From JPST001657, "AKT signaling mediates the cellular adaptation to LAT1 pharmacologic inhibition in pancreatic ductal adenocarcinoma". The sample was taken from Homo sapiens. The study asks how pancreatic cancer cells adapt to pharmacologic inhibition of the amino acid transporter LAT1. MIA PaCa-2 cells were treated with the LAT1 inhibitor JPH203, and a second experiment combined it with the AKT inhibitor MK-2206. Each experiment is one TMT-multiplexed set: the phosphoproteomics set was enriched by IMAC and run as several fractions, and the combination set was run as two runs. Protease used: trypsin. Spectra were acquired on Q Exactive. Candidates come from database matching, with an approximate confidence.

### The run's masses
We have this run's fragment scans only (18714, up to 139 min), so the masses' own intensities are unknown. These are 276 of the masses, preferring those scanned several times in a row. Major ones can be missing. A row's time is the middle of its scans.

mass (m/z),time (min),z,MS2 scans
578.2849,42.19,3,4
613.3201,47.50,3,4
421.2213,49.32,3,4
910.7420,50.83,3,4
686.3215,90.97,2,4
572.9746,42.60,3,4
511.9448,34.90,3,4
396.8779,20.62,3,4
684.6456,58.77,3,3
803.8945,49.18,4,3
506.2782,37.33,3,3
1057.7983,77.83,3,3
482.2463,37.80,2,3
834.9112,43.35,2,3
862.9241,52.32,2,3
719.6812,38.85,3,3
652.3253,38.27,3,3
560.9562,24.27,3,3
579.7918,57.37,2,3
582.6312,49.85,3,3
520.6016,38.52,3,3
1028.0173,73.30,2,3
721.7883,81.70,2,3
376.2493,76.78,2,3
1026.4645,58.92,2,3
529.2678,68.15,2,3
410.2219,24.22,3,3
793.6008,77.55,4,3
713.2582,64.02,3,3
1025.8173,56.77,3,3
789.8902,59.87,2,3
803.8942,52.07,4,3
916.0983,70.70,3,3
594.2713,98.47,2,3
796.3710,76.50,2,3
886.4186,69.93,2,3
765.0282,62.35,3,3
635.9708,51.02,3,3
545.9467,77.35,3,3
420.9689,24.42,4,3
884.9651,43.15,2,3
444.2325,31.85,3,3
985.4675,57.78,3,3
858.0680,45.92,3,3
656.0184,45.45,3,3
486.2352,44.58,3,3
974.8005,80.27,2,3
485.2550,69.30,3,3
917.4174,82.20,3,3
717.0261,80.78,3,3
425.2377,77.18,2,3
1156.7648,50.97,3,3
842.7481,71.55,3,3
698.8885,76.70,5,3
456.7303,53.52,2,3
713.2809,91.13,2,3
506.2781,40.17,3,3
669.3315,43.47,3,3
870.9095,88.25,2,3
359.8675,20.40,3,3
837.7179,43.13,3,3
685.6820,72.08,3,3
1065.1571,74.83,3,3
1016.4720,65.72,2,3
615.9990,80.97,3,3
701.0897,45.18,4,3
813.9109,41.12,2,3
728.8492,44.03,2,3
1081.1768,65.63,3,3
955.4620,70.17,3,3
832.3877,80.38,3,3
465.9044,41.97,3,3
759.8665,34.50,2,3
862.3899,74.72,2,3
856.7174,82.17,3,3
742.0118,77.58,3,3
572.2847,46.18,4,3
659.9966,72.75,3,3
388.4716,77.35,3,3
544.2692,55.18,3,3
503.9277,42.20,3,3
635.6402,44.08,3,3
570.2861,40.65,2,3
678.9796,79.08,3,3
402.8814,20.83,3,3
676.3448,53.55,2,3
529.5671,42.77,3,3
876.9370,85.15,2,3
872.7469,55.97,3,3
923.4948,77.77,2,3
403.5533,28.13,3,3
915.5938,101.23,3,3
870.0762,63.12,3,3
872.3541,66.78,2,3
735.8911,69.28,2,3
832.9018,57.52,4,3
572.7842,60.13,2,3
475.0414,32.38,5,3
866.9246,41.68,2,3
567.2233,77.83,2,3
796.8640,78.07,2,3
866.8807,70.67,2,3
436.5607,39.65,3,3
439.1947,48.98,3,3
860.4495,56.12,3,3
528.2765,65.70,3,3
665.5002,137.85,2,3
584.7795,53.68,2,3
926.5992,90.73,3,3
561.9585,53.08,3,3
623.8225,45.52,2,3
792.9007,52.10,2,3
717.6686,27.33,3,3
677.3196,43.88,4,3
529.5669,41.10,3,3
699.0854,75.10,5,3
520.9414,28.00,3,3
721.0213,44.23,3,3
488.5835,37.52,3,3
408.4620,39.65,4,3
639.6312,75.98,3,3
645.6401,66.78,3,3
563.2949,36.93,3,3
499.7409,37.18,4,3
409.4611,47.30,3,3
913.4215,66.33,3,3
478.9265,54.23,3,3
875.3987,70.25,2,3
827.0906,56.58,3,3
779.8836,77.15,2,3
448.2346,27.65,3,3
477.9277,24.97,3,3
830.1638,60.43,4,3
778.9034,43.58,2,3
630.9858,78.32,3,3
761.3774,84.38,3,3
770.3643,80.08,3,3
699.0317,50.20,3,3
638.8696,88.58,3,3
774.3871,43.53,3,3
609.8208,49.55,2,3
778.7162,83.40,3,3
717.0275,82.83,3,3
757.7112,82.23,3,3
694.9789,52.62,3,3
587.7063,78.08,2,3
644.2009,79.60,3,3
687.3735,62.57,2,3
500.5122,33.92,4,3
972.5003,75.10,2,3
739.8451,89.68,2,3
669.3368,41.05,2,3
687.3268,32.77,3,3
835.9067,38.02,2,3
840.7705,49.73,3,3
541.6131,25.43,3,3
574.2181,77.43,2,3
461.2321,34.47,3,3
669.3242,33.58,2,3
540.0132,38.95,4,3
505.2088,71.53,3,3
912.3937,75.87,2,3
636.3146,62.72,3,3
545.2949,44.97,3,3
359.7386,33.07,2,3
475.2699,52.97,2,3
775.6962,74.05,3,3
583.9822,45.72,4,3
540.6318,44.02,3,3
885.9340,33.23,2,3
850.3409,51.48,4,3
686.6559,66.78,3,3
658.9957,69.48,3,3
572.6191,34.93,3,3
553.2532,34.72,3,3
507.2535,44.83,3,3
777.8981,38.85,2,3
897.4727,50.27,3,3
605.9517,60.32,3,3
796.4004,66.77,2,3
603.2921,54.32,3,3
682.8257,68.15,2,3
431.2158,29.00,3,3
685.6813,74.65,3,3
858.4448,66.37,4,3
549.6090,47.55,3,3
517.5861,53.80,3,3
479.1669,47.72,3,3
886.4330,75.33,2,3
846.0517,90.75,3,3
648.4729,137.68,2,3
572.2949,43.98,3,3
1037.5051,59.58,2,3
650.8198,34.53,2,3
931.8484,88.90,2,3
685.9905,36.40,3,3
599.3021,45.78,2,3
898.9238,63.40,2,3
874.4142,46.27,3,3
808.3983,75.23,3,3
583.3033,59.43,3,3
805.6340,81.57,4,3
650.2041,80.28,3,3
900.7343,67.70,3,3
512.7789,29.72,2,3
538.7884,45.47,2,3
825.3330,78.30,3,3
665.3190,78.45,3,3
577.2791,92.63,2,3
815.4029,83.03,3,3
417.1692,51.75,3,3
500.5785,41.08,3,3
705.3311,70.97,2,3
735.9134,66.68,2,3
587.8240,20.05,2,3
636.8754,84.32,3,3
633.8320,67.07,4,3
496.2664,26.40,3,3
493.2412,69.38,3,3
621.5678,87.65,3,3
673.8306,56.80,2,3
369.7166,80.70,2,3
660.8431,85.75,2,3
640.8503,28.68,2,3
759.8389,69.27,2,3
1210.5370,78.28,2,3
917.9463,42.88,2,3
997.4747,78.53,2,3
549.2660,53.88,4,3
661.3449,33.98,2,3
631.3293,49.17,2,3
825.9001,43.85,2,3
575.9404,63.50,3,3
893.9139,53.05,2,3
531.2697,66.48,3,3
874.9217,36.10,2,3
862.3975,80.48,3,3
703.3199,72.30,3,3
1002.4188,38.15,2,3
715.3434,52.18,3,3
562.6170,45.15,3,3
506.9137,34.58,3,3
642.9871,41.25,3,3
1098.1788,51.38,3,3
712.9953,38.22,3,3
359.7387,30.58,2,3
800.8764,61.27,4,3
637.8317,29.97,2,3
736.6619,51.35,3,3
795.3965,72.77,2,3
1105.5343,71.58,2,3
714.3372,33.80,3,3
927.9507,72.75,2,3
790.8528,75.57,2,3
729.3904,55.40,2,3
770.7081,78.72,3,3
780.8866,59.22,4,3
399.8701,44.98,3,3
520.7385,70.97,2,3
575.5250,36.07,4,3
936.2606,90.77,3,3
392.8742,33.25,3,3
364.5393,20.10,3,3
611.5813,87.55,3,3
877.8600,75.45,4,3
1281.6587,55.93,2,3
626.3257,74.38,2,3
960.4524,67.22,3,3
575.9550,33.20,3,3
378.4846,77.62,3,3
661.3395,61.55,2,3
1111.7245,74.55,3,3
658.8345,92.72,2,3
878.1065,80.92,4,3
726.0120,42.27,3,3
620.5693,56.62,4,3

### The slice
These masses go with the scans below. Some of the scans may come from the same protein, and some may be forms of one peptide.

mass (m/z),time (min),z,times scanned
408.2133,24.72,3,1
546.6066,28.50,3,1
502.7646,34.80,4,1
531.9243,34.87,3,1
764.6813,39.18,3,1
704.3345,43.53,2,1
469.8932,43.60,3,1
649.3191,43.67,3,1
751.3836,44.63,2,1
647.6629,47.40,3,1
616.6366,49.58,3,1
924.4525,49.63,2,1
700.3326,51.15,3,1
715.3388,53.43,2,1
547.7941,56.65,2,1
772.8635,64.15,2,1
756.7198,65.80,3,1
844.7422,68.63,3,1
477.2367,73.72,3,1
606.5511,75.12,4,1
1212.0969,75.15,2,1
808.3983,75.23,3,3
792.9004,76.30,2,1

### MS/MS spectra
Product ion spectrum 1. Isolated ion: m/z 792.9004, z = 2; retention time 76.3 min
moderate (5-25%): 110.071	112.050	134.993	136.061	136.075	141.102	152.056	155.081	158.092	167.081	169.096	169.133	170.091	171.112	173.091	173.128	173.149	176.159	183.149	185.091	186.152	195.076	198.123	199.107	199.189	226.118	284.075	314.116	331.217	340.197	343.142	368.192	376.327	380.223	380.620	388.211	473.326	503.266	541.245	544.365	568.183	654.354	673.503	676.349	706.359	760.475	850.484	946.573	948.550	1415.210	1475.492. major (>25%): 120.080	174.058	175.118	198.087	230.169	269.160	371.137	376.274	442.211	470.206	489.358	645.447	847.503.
Candidate sequences:
#1 [Acetyl]-MAS[Phospho]GVAVSDGVIK[TMT6plex] [0.99]
Fragment matches: 376.27 is y1; 489.36 is y2; 645.45 is y4; 760.48 is y5; 847.50 is y6; 946.57 is y7; 174.06 is b1; 568.18 is b5; 314.12 is b3-H3PO4; 371.14 is b4-H3PO4; 470.21 is b5-H3PO4; 541.25 is b6-H3PO4; 230.17 is cleaved tag

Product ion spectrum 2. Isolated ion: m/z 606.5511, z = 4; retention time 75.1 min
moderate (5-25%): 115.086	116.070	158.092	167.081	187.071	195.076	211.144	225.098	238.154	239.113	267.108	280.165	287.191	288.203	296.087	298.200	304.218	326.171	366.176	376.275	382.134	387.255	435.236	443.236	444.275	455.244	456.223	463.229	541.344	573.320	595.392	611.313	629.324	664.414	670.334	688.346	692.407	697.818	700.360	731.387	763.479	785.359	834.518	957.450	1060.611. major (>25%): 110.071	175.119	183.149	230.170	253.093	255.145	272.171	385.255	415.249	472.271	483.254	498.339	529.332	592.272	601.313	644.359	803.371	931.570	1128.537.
Candidate sequences:
#1 [TMT6plex]-GQGESDPLDHEPAVS[Phospho]PLLPR [0.99]
Fragment matches: 175.12 is y1; 272.17 is y2; 385.26 is y3; 498.34 is y4; 595.39 is y5; 298.20 is y5(2+); 287.19 is b1; 415.25 is b2; 472.27 is b3; 601.31 is b4; 688.35 is b5; 803.37 is b6; 1128.54 is b9; 697.82 is b11(2+); 158.09 is y1-NH3; 255.15 is y2-NH3; 664.41 is y6-H3PO4; 763.48 is y7-H3PO4; 834.52 is y8-H3PO4; 931.57 is y9-H3PO4; 1060.61 is y10-H3PO4; 455.24 is b3-NH3; 670.33 is b5-H2O; 785.36 is b6-H2O; 387.26 is a2; 444.28 is a3; 573.32 is a4; 183.15 is int. PL-CO; 187.07 is int. GE; 211.14 is int. PL; 225.10 is int. DH-CO; 239.11 is int. HE-CO; 253.09 is int. DH; 267.11 is int. HE; 326.17 is int. DPL; 366.18 is int. LDH; 382.13 is int. DHE; 463.23 is int. PLDH; 592.27 is int. PLDHE; 110.07 is immonium H; 230.17 is cleaved tag

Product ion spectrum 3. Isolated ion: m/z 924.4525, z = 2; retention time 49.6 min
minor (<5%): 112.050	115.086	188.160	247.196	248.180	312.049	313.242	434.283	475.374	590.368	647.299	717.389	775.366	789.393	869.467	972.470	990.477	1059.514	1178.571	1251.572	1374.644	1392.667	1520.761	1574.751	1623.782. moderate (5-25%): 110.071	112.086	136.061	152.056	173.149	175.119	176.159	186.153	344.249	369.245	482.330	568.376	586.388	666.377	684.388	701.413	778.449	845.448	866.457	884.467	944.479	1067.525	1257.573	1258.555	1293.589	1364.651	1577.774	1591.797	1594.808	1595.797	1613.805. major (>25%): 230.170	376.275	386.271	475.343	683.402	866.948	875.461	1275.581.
Candidate sequences:
#1 [TMT6plex]-RLSDC[Carbamidomethyl]EST[Phospho]DVK[TMT6plex] [0.45]
#2 [TMT6plex]-RLSDC[Carbamidomethyl]ES[Phospho]TDVK[TMT6plex] [0.40]
#3 [TMT6plex]-RLS[Phospho]DC[Carbamidomethyl]ESTDVK[TMT6plex] [0.15]
The doubt is over which residue is modified.
Fragment matches (best match): 376.28 is y1; 475.34 is y2; 590.37 is y3; 386.27 is b1; 586.39 is b3; 701.41 is b4; 990.48 is b6; 1251.57 is y9-H3PO4; 1364.65 is y10-H3PO4; 482.33 is b2-NH3; 568.38 is b3-H2O; 683.40 is b4-H2O; 684.39 is b4-NH3; 972.47 is b6-H2O; 1059.51 is b7-H2O; 1275.58 is b9-H3PO4; 1374.64 is b10-H3PO4; 875.46 is precursor-H3PO4(2+); 112.09 is immonium R-NH3; 230.17 is cleaved tag

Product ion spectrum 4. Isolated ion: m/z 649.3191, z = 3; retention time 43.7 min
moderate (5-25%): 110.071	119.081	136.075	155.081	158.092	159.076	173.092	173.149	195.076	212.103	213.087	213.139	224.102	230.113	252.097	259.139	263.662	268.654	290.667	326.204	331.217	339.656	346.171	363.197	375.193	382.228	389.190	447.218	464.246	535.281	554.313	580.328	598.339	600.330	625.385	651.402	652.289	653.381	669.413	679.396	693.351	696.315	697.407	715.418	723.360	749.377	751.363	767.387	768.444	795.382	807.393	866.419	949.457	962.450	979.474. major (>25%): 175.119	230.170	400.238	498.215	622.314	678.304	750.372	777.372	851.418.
Candidate sequences:
#1 [TMT6plex]-TS[Phospho]PTVATQTGASATSTR [0.99]
Fragment matches: 175.12 is y1; 363.20 is y3; 464.25 is y4; 535.28 is y5; 622.31 is y6; 693.35 is y7; 750.37 is y8; 851.42 is y9; 979.47 is y10; 331.22 is b1; 498.22 is b2; 696.32 is b4; 795.38 is b5; 866.42 is b6; 158.09 is y1-NH3; 259.14 is y2-NH3; 346.17 is y3-NH3; 447.22 is y4-NH3; 962.45 is y10-NH3; 400.24 is b2-H3PO4; 598.34 is b4-H3PO4; 678.30 is b4-H2O; 697.41 is b5-H3PO4; 777.37 is b5-H2O; 768.44 is b6-H3PO4; 949.46 is b7-H2O; 767.39 is a5; 155.08 is int. AT-H2O; 159.08 is int. TG; 173.09 is int. AT; 212.10 is int. TQ-H2O; 230.11 is int. TQ; 230.17 is cleaved tag

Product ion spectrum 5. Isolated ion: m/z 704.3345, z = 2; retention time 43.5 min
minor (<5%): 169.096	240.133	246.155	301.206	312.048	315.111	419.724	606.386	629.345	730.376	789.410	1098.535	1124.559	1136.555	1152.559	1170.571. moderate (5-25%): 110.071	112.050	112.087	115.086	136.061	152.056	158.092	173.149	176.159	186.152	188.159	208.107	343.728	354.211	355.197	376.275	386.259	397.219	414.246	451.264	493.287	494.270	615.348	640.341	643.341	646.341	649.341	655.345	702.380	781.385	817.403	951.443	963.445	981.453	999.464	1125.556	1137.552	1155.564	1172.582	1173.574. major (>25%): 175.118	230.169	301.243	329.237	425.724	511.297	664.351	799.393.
Candidate sequences:
#1 [TMT6plex]-VGPC[Carbamidomethyl]SS[Phospho]PPAAR [0.98]
Fragment matches: 175.12 is y1; 246.16 is y2; 414.25 is y4; 511.30 is y5; 329.24 is b1; 386.26 is b2; 643.34 is b4; 730.38 is b5; 158.09 is y1-NH3; 397.22 is y4-NH3; 494.27 is y5-NH3; 981.45 is y10-H3PO4; 799.39 is b6-H3PO4; 301.24 is a1; 615.35 is a4; 702.38 is a5; 655.35 is precursor-H3PO4(2+); 240.13 is int. PAA; 315.11 is int. GPC[Carbamidomethyl]; 112.09 is immonium R-NH3; 230.17 is cleaved tag

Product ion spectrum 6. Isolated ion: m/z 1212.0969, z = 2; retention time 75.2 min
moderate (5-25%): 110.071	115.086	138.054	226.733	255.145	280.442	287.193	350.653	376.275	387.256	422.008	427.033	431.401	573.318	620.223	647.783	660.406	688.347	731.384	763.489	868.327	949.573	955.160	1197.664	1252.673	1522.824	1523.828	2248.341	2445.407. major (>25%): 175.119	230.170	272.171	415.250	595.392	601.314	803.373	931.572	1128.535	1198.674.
The same neutral mass as scan 2, in a different charge state and at about the same time. The peaks in common include that scan's b2, b4, b5, b6, b9, y1, y2 and y5.
Candidate sequences:
#1 [TMT6plex]-GQGESDPLDHEPAVS[Phospho]PLLPR [0.99]
Fragment matches: 175.12 is y1; 272.17 is y2; 595.39 is y5; 287.19 is b1; 415.25 is b2; 601.31 is b4; 688.35 is b5; 803.37 is b6; 1128.54 is b9; 255.15 is y2-NH3; 763.49 is y7-H3PO4; 931.57 is y9-H3PO4; 1197.66 is y11-H3PO4; 1522.82 is y14-H3PO4; 387.26 is a2; 573.32 is a4; 110.07 is immonium H; 230.17 is cleaved tag; 1523.83 is y14-H3PO4 13C

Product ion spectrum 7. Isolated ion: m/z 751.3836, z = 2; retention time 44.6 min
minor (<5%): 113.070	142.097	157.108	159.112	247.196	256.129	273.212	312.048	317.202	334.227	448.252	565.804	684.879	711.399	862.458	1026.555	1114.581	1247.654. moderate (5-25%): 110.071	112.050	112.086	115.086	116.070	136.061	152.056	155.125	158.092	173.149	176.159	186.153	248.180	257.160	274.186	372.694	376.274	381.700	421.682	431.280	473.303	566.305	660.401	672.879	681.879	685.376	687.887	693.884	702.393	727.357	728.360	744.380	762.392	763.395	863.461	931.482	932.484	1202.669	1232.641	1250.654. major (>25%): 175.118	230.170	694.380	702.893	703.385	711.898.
Candidate sequences:
#1 [TMT6plex]-SRS[Phospho]SDIVSSVR [0.85]
#2 [TMT6plex]-SRSS[Phospho]DIVSSVR [0.15]
The doubt is over which residue is modified.
Fragment matches (best match): 175.12 is y1; 274.19 is y2; 448.25 is y4; 660.40 is y6; 862.46 is y8; 317.20 is b1; 473.30 is b2; 421.68 is b5(2+); 157.11 is y1-H2O; 158.09 is y1-NH3; 257.16 is y2-NH3; 931.48 is y9-H3PO4; 744.38 is b5-H3PO4; 372.69 is b5-H3PO4(2+); 565.80 is b9-H3PO4(2+); 702.39 is precursor-H3PO4(2+); 112.09 is immonium R-NH3; 230.17 is cleaved tag; 566.31 is b9-H3PO4(2+) 13C

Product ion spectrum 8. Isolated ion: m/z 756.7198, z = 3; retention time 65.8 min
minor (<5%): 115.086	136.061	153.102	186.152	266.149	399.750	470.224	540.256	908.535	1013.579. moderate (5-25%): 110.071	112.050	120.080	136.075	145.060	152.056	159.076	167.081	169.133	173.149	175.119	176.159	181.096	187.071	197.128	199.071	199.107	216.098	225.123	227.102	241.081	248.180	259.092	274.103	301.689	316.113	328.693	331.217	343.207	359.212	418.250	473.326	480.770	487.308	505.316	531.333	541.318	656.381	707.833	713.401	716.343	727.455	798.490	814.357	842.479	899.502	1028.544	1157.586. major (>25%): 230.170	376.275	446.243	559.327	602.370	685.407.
Candidate sequences:
#1 [TMT6plex]-ESLPVSGEESQLT[Phospho]PEK[TMT6plex] [0.99]
Fragment matches: 376.28 is y1; 505.32 is y2; 602.37 is y3; 301.69 is y3(2+); 359.21 is b1; 446.24 is b2; 559.33 is b3; 656.38 is b4; 842.48 is b6; 899.50 is b7; 1028.54 is b8; 1157.59 is b9; 487.31 is y2-H2O; 685.41 is y4-H3PO4; 343.21 is y4-H3PO4(2+); 798.49 is y5-H3PO4; 399.75 is y5-H3PO4(2+); 1013.58 is y7-H3PO4; 541.32 is b3-H2O; 331.22 is a1; 418.25 is a2; 531.33 is a3; 145.06 is int. SG; 159.08 is int. GE-CO; 169.13 is int. PV-CO; 187.07 is int. GE; 197.13 is int. PV; 199.11 is int. PE-CO; 216.10 is int. SQ; 227.10 is int. PE; 241.08 is int. EE-H2O; 259.09 is int. EE; 274.10 is int. SGE; 316.11 is int. GEE; 470.22 is int. PVSGE; 230.17 is cleaved tag

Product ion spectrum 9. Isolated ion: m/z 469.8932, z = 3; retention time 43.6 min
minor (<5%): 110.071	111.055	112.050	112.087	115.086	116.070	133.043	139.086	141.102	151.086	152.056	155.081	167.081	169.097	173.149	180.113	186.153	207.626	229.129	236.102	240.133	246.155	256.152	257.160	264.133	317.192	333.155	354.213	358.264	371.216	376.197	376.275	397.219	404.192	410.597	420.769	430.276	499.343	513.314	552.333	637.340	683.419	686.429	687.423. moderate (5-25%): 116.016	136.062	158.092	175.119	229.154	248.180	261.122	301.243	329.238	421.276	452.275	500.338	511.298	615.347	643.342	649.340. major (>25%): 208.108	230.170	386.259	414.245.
The same neutral mass as scan 5, at another charge and at about the same time. Shared peaks include scan 5's b1, b2, b4, y1, y2, y4 and y5.
Candidate sequences:
#1 [TMT6plex]-VGPC[Carbamidomethyl]SS[Phospho]PPAAR [0.85]
#2 [TMT6plex]-VGPC[Carbamidomethyl]S[Phospho]SPPAAR [0.15]
The doubt is over which residue is modified.
Fragment matches (best match): 175.12 is y1; 246.16 is y2; 317.19 is y3; 414.25 is y4; 207.63 is y4(2+); 511.30 is y5; 256.15 is y5(2+); 329.24 is b1; 386.26 is b2; 643.34 is b4; 158.09 is y1-NH3; 229.13 is y2-NH3; 397.22 is y4-NH3; 301.24 is a1; 358.26 is a2; 615.35 is a4; 141.10 is int. PA-CO; 155.08 is int. GP; 169.10 is int. PA; 240.13 is int. PAA; 112.09 is immonium R-NH3; 133.04 is immonium C(cam); 230.17 is cleaved tag

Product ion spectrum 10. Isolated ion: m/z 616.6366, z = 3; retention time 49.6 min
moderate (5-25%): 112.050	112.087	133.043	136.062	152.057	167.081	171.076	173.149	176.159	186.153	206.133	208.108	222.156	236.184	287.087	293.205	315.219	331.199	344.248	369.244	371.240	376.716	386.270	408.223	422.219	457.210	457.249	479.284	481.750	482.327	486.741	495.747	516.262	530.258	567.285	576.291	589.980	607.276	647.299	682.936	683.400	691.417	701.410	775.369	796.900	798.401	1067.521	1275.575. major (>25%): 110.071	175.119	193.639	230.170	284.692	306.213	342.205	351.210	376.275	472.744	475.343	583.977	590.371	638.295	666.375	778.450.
Candidate sequences:
#1 [TMT6plex]-RLS[Phospho]DC[Carbamidomethyl]ESTDVK[TMT6plex] [0.99]
Fragment matches: 376.28 is y1; 475.34 is y2; 590.37 is y3; 691.42 is y4; 778.45 is y5; 1067.52 is y7; 386.27 is b1; 193.64 is b1(2+); 482.33 is b2-NH3; 284.69 is b3-H3PO4(2+); 683.40 is b4-H3PO4; 342.21 is b4-H3PO4(2+); 422.22 is b5-H3PO4(2+); 486.74 is b6-H3PO4(2+); 530.26 is b7-H3PO4(2+); 1275.58 is b9-H3PO4; 638.30 is b9-H3PO4(2+); 583.98 is precursor-H3PO4(3+); 112.09 is immonium R-NH3; 133.04 is immonium C(cam); 230.17 is cleaved tag

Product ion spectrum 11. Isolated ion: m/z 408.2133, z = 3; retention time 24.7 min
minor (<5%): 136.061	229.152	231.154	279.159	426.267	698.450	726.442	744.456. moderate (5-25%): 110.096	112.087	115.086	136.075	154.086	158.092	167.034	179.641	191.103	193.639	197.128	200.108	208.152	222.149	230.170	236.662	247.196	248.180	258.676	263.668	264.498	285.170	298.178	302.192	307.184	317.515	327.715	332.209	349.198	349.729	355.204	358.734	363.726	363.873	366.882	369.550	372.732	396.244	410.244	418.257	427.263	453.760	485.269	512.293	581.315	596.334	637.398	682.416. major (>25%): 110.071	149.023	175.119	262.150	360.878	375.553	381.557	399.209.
Candidate sequences:
#1 [TMT6plex]-RGTS[Phospho]LHSR [0.65]
#2 [TMT6plex]-RGT[Phospho]SLHSR [0.35]
The doubt is over which residue is modified.
Fragment matches (best match): 175.12 is y1; 262.15 is y2; 399.21 is y3; 200.11 is y3(2+); 512.29 is y4; 193.64 is b1(2+); 222.15 is b2(2+); 158.09 is y1-NH3; 191.10 is y3-H2O(2+); 581.32 is y5-H3PO4; 426.27 is b2-NH3; 263.67 is b3-H2O(2+); 307.18 is b4-H3PO4(2+); 726.44 is b5-H3PO4; 363.73 is b5-H3PO4(2+); 375.55 is precursor-H3PO4(3+); 110.07 is immonium H; 112.09 is immonium R-NH3; 230.17 is cleaved tag

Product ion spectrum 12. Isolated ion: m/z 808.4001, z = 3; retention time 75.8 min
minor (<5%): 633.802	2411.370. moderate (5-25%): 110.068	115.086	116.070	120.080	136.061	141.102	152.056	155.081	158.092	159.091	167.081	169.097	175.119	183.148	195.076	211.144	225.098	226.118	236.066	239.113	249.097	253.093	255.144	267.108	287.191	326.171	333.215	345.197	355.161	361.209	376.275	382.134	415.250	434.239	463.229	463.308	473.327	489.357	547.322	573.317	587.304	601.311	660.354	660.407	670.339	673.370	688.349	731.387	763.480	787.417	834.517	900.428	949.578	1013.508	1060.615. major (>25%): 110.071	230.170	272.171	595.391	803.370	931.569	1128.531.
Same neutral mass as scan 6, in a different charge state. Recurring here: scan 6's b2, b4, b5, b6, b9, y1, y2 and y5.
Candidate sequences:
#1 [TMT6plex]-GQGESDPLDHEPAVS[Phospho]PLLPR [0.99]
Fragment matches: 175.12 is y1; 272.17 is y2; 595.39 is y5; 287.19 is b1; 415.25 is b2; 601.31 is b4; 688.35 is b5; 803.37 is b6; 900.43 is b7; 1013.51 is b8; 1128.53 is b9; 158.09 is y1-NH3; 255.14 is y2-NH3; 763.48 is y7-H3PO4; 834.52 is y8-H3PO4; 931.57 is y9-H3PO4; 1060.62 is y10-H3PO4; 670.34 is b5-H2O; 573.32 is a4; 660.35 is a5; 141.10 is int. PA-CO; 169.10 is int. PA; 183.15 is int. PL-CO; 211.14 is int. PL; 225.10 is int. DH-CO; 239.11 is int. HE-CO; 249.10 is int. HE-H2O; 253.09 is int. DH; 267.11 is int. HE; 326.17 is int. DPL; 382.13 is int. DHE; 463.23 is int. PLDH; 110.07 is immonium H; 230.17 is cleaved tag

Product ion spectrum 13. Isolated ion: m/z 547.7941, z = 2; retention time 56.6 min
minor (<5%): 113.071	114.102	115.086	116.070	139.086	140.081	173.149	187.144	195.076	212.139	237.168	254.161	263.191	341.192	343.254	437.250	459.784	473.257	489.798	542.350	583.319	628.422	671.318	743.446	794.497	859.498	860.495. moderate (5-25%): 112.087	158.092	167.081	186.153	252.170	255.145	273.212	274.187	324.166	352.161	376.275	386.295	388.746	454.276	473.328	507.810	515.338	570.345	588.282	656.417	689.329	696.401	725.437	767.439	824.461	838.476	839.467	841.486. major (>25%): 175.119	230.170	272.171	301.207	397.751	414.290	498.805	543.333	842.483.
Candidate sequences:
#1 [TMT6plex]-ALEIS[Phospho]PR [0.99]
Fragment matches: 175.12 is y1; 272.17 is y2; 301.21 is b1; 414.29 is b2; 543.33 is b3; 656.42 is b4; 158.09 is y1-NH3; 254.16 is y2-H2O; 255.15 is y2-NH3; 341.19 is y3-H3PO4; 454.28 is y4-H3PO4; 583.32 is y5-H3PO4; 696.40 is y6-H3PO4; 725.44 is b5-H3PO4; 273.21 is a1; 386.30 is a2; 515.34 is a3; 628.42 is a4; 498.81 is precursor-H3PO4(2+); 112.09 is immonium R-NH3; 230.17 is cleaved tag

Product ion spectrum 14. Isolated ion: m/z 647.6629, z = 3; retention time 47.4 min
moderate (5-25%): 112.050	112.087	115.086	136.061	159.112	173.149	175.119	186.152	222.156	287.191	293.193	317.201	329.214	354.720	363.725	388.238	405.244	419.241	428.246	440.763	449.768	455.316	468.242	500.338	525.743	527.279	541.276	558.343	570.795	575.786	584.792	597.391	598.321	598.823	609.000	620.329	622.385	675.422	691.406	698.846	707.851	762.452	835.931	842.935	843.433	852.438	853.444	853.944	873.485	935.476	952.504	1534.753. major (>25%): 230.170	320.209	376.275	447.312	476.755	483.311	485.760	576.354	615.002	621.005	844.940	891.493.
Candidate sequences:
#1 [TMT6plex]-GPVRS[Phospho]EDESVEAK[TMT6plex] [0.99]
Fragment matches: 376.28 is y1; 447.31 is y2; 576.35 is y3; 675.42 is y4; 762.45 is y5; 891.49 is y6; 287.19 is b1; 483.31 is b3; 320.21 is b4(2+); 525.74 is b7(2+); 558.34 is y3-H2O; 873.49 is y6-H2O; 622.39 is b4-NH3; 354.72 is b5-H3PO4(2+); 419.24 is b6-H3PO4(2+); 952.50 is b7-H3PO4; 476.76 is b7-H3PO4(2+); 541.28 is b8-H3PO4(2+); 584.79 is b9-H3PO4(2+); 698.85 is b11-H3PO4(2+); 455.32 is a3; 615.00 is precursor-H3PO4(3+); 112.09 is immonium R-NH3; 230.17 is cleaved tag

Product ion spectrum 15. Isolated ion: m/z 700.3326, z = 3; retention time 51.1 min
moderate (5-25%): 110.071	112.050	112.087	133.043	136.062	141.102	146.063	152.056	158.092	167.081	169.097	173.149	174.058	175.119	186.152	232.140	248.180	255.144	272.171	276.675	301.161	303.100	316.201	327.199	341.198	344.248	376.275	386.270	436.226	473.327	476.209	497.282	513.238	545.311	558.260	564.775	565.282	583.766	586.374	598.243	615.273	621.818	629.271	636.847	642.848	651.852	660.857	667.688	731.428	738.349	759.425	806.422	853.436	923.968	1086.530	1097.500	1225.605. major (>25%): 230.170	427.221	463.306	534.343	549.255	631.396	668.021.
Candidate sequences:
#1 [TMT6plex]-RPS[Phospho]EGDEDC[Carbamidomethyl]LPASK[TMT6plex] [0.99]
Fragment matches: 376.28 is y1; 463.31 is y2; 534.34 is y3; 631.40 is y4; 316.20 is y4(2+); 386.27 is b1; 476.21 is b6(2+); 598.24 is b8(2+); 276.68 is b3-H3PO4(2+); 341.20 is b4-H3PO4(2+); 853.44 is b6-H3PO4; 427.22 is b6-H3PO4(2+); 1097.50 is b8-H3PO4; 549.26 is b8-H3PO4(2+); 629.27 is b9-H3PO4(2+); 112.09 is immonium R-NH3; 133.04 is immonium C(cam); 230.17 is cleaved tag

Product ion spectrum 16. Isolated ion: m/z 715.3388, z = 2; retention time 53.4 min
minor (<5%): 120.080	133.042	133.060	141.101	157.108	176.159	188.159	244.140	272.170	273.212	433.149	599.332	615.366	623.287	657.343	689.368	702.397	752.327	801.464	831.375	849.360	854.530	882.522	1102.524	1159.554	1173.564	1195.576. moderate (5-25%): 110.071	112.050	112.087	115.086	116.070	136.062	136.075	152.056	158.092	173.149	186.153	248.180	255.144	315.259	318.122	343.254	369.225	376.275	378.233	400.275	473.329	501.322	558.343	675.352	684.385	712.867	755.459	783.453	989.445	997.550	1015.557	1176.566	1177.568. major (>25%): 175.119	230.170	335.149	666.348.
Candidate sequences:
#1 [TMT6plex]-IGTGGS[Phospho]VVDC[Carbamidomethyl]R [0.99]
Fragment matches: 175.12 is y1; 335.15 is y2; 343.25 is b1; 400.28 is b2; 501.32 is b3; 558.34 is b4; 615.37 is b5; 157.11 is y1-H2O; 158.09 is y1-NH3; 318.12 is y2-NH3; 433.15 is y3-NH3; 831.38 is y8-H3PO4; 989.45 is y10-H3PO4; 684.39 is b6-H3PO4; 783.45 is b7-H3PO4; 882.52 is b8-H3PO4; 997.55 is b9-H3PO4; 315.26 is a1; 473.33 is a3; 666.35 is precursor-H3PO4(2+); 112.09 is immonium R-NH3; 133.04 is immonium C(cam); 230.17 is cleaved tag

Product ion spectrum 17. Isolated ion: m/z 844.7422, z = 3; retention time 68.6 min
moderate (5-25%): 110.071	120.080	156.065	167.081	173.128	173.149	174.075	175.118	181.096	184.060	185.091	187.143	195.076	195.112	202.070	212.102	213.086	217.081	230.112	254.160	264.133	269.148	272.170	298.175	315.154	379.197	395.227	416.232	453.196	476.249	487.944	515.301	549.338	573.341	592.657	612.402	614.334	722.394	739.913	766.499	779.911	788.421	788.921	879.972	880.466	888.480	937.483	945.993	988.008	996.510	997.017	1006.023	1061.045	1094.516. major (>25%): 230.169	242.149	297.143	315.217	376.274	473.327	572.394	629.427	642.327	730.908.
Candidate sequences: unknown

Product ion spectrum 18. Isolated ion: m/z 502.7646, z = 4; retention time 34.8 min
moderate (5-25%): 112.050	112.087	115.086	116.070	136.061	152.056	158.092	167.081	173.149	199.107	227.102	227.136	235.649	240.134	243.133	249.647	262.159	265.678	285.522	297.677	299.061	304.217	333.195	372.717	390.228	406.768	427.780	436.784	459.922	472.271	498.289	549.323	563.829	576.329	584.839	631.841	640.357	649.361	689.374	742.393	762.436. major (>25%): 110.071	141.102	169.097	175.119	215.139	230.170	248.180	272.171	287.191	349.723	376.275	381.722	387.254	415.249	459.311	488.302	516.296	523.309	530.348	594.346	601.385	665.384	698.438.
Candidate sequences:
#1 [TMT6plex]-GQTPEAGADK[TMT6plex]RS[Phospho]PR [0.99]
Fragment matches: 175.12 is y1; 272.17 is y2; 287.19 is b1; 415.25 is b2; 516.30 is b3; 742.39 is b5; 158.09 is y1-NH3; 427.78 is y5-H3PO4(2+); 549.32 is y8-H3PO4(2+); 584.84 is y9-H3PO4(2+); 649.36 is y10-H3PO4(2+); 498.29 is b3-H2O; 387.25 is a2; 488.30 is a3; 112.09 is immonium R-NH3; 230.17 is cleaved tag

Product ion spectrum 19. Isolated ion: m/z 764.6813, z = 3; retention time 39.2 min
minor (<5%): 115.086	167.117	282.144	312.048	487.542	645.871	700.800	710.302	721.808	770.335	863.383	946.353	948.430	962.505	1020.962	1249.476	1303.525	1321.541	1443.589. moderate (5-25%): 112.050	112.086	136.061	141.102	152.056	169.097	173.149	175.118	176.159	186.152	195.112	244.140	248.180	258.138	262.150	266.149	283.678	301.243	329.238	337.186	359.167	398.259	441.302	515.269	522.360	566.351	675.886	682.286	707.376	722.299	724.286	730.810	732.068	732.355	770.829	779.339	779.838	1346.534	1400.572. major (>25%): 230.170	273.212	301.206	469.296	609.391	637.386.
Candidate sequences:
#1 [TMT6plex]-APAPAPPPSGSTSC[Carbamidomethyl]GDRDS[Phospho]R [0.90]
Fragment matches: 175.12 is y1; 301.21 is b1; 398.26 is b2; 469.30 is b3; 566.35 is b4; 637.39 is b5; 244.14 is y2-H3PO4; 359.17 is y3-H3PO4; 515.27 is y4-H3PO4; 258.14 is y4-H3PO4(2+); 682.29 is y13-H3PO4(2+); 730.81 is y14-H3PO4(2+); 779.34 is y15-H3PO4(2+); 863.38 is y17-H3PO4(2+); 273.21 is a1; 441.30 is a3; 609.39 is a5; 141.10 is int. PA-CO; 167.12 is int. PP-CO; 169.10 is int. PA; 195.11 is int. PP; 266.15 is int. PAP; 282.14 is int. PPS; 337.19 is int. PAPA; 112.09 is immonium R-NH3; 230.17 is cleaved tag; 779.84 is y15-H3PO4(2+) 13C

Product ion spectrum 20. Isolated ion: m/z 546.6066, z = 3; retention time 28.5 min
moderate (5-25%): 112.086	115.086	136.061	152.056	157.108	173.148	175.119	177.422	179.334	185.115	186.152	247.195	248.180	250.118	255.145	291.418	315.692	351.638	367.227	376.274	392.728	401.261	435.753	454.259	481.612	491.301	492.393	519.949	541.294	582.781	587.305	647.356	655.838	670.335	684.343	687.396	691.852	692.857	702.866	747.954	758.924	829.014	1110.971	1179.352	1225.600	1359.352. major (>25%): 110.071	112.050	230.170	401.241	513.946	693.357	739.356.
Candidate sequences:
#1 [TMT6plex]-HSSES[Phospho]PGRDK[TMT6plex] [0.99]
Fragment matches: 376.27 is y1; 491.30 is y2; 401.24 is y5(2+); 367.23 is b1; 454.26 is b2; 541.29 is b3; 670.34 is b4; 315.69 is y3-NH3(2+); 687.40 is y4-NH3; 392.73 is y5-NH3(2+); 435.75 is y6-H3PO4(2+); 587.31 is y9-H3PO4(2+); 739.36 is b5-H3PO4; 582.78 is b9-H3PO4(2+); 513.95 is precursor-H3PO4(3+); 110.07 is immonium H; 112.09 is immonium R-NH3; 230.17 is cleaved tag

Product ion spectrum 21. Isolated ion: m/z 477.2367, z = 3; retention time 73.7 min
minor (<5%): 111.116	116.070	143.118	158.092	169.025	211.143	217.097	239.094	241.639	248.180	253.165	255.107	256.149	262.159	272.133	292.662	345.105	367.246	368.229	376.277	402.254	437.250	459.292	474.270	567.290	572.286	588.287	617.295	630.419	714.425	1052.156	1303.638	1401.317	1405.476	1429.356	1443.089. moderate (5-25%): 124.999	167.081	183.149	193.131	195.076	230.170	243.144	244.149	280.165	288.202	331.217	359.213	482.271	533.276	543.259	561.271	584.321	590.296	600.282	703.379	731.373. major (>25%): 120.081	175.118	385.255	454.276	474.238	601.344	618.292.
Candidate sequences:
#1 [TMT6plex]-EDSGLFS[Phospho]PIR [0.99]
Fragment matches: 175.12 is y1; 288.20 is y2; 385.26 is y3; 193.13 is y3(2+); 359.21 is b1; 474.24 is b2; 561.27 is b3; 618.29 is b4; 731.37 is b5; 158.09 is y1-NH3; 367.25 is y3-H2O; 368.23 is y3-NH3; 454.28 is y4-H3PO4; 601.34 is y5-H3PO4; 714.43 is y6-H3PO4; 543.26 is b3-H2O; 600.28 is b4-H2O; 331.22 is a1; 533.28 is a3; 590.30 is a4; 703.38 is a5; 183.15 is int. PI-CO; 211.14 is int. PI; 120.08 is immonium F; 230.17 is cleaved tag

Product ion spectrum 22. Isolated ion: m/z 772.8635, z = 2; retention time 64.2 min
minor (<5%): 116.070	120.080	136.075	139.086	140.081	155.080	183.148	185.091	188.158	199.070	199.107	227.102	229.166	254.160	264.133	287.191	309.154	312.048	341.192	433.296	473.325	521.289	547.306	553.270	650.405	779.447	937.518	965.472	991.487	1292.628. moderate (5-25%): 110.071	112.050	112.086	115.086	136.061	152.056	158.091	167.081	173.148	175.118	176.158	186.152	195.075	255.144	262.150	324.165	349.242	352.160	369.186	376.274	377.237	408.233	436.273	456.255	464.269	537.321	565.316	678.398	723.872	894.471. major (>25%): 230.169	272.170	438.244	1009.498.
Candidate sequences:
#1 [TMT6plex]-FSTLTDDPS[Phospho]PR [0.99]
Fragment matches: 175.12 is y1; 272.17 is y2; 377.24 is b1; 464.27 is b2; 565.32 is b3; 678.40 is b4; 779.45 is b5; 894.47 is b6; 1009.50 is b7; 158.09 is y1-NH3; 254.16 is y2-H2O; 255.14 is y2-NH3; 341.19 is y3-H3PO4; 438.24 is y4-H3PO4; 553.27 is y5-H3PO4; 547.31 is b3-H2O; 991.49 is b7-H2O; 349.24 is a1; 436.27 is a2; 537.32 is a3; 650.41 is a4; 723.87 is precursor-H3PO4(2+); 112.09 is immonium R-NH3; 120.08 is immonium F; 230.17 is cleaved tag

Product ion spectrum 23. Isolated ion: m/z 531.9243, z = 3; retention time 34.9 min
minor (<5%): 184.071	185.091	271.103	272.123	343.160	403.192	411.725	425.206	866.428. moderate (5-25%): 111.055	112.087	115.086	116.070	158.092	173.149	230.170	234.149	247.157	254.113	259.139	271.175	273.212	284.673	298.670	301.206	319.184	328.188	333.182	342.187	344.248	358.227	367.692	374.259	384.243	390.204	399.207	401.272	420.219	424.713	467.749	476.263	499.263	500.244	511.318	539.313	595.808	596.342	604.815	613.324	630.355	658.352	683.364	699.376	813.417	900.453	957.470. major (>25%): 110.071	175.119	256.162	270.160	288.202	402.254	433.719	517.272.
Candidate sequences:
#1 [TMT6plex]-ATHGSNS[Phospho]LPSSAR [0.99]
Fragment matches: 175.12 is y1; 420.22 is y4; 517.27 is y5; 259.14 is y5(2+); 630.36 is y6; 301.21 is b1; 402.25 is b2; 539.31 is b3; 270.16 is b3(2+); 298.67 is b4(2+); 683.36 is b5; 342.19 is b5(2+); 399.21 is b6(2+); 158.09 is y1-NH3; 403.19 is y4-NH3; 500.24 is y5-NH3; 613.32 is y6-NH3; 699.38 is y7-H3PO4; 813.42 is y8-H3PO4; 900.45 is y9-H3PO4; 957.47 is y10-H3PO4; 384.24 is b2-H2O; 390.20 is b6-H2O(2+); 866.43 is b7-H3PO4; 433.72 is b7-H3PO4(2+); 273.21 is a1; 374.26 is a2; 511.32 is a3; 499.26 is precursor-H3PO4(3+); 185.09 is int. PS; 254.11 is int. PSS-H2O; 272.12 is int. PSS; 343.16 is int. PSSA; 110.07 is immonium H; 112.09 is immonium R-NH3; 230.17 is cleaved tag

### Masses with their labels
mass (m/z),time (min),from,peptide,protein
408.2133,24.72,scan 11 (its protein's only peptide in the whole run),[TMT6plex]-RGTS[Phospho]LHSR (site uncertain),TMCC1 (rests on one peptide)
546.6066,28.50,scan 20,[TMT6plex]-HSSES[Phospho]PGRDK[TMT6plex],ABL1 (or a close relative)
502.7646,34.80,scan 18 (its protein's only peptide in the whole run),[TMT6plex]-GQTPEAGADK[TMT6plex]RS[Phospho]PR,SPAG1 (rests on one peptide)
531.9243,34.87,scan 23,[TMT6plex]-ATHGSNS[Phospho]LPSSAR,DLG5
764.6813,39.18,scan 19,[TMT6plex]-APAPAPPPSGSTSC[Carbamidomethyl]GDRDS[Phospho]R,SCAF1
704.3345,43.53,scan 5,[TMT6plex]-VGPC[Carbamidomethyl]SS[Phospho]PPAAR,DLG5
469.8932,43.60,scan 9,[TMT6plex]-VGPC[Carbamidomethyl]SS[Phospho]PPAAR (site uncertain),DLG5
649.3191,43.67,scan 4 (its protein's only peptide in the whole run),[TMT6plex]-TS[Phospho]PTVATQTGASATSTR,FAM117B (rests on one peptide)
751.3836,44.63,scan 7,[TMT6plex]-SRS[Phospho]SDIVSSVR (site uncertain),GAPVD1
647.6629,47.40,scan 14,[TMT6plex]-GPVRS[Phospho]EDESVEAK[TMT6plex],KMT2B
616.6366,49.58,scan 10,[TMT6plex]-RLS[Phospho]DC[Carbamidomethyl]ESTDVK[TMT6plex],SETX
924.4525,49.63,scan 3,[TMT6plex]-RLSDC[Carbamidomethyl]EST[Phospho]DVK[TMT6plex] (site uncertain),SETX
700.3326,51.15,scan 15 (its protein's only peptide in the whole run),[TMT6plex]-RPS[Phospho]EGDEDC[Carbamidomethyl]LPASK[TMT6plex],RPP30 (rests on one peptide)
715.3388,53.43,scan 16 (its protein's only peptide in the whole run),[TMT6plex]-IGTGGS[Phospho]VVDC[Carbamidomethyl]R,SMURF1 (rests on one peptide)
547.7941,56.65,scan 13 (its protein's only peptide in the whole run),[TMT6plex]-ALEIS[Phospho]PR,SLX4 (rests on one peptide)
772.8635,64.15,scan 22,[TMT6plex]-FSTLTDDPS[Phospho]PR,GAPVD1
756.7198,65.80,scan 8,[TMT6plex]-ESLPVSGEESQLT[Phospho]PEK[TMT6plex],AKAP11
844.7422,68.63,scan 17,no label,-
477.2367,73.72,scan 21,[TMT6plex]-EDSGLFS[Phospho]PIR,AKAP11
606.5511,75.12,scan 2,[TMT6plex]-GQGESDPLDHEPAVS[Phospho]PLLPR,ABL1 (or a close relative)
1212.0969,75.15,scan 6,[TMT6plex]-GQGESDPLDHEPAVS[Phospho]PLLPR,ABL1 (or a close relative)
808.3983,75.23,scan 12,[TMT6plex]-GQGESDPLDHEPAVS[Phospho]PLLPR,ABL1 (or a close relative)
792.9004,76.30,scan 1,[Acetyl]-MAS[Phospho]GVAVSDGVIK[TMT6plex],CFL1

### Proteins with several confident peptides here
- Scans 2, 6, 12 and 20: 2 peptides of Isoform IB of Tyrosine-protein kinase ABL1 (ABL1, P00519-2). These scans cover residues 574-593 and 899-908 of its 1149 residues. Each could also come from a close relative.
- Scans 5, 9 and 23: 2 peptides of Disks large homolog 5 (DLG5, Q8TDM6). These scans cover residues 1204-1214 and 1248-1260 of its 1919 residues.
- Scans 7 and 22: 2 peptides of GTPase-activating protein and VPS9 domain-containing protein 1 (GAPVD1, Q14C86). These scans cover residues 900-910 and 1011-1021 of its 1478 residues.
- Scans 8 and 21: 2 peptides of A-kinase anchor protein 11 (AKAP11, Q9UKA4). These scans cover residues 442-451 and 969-984 of its 1901 residues.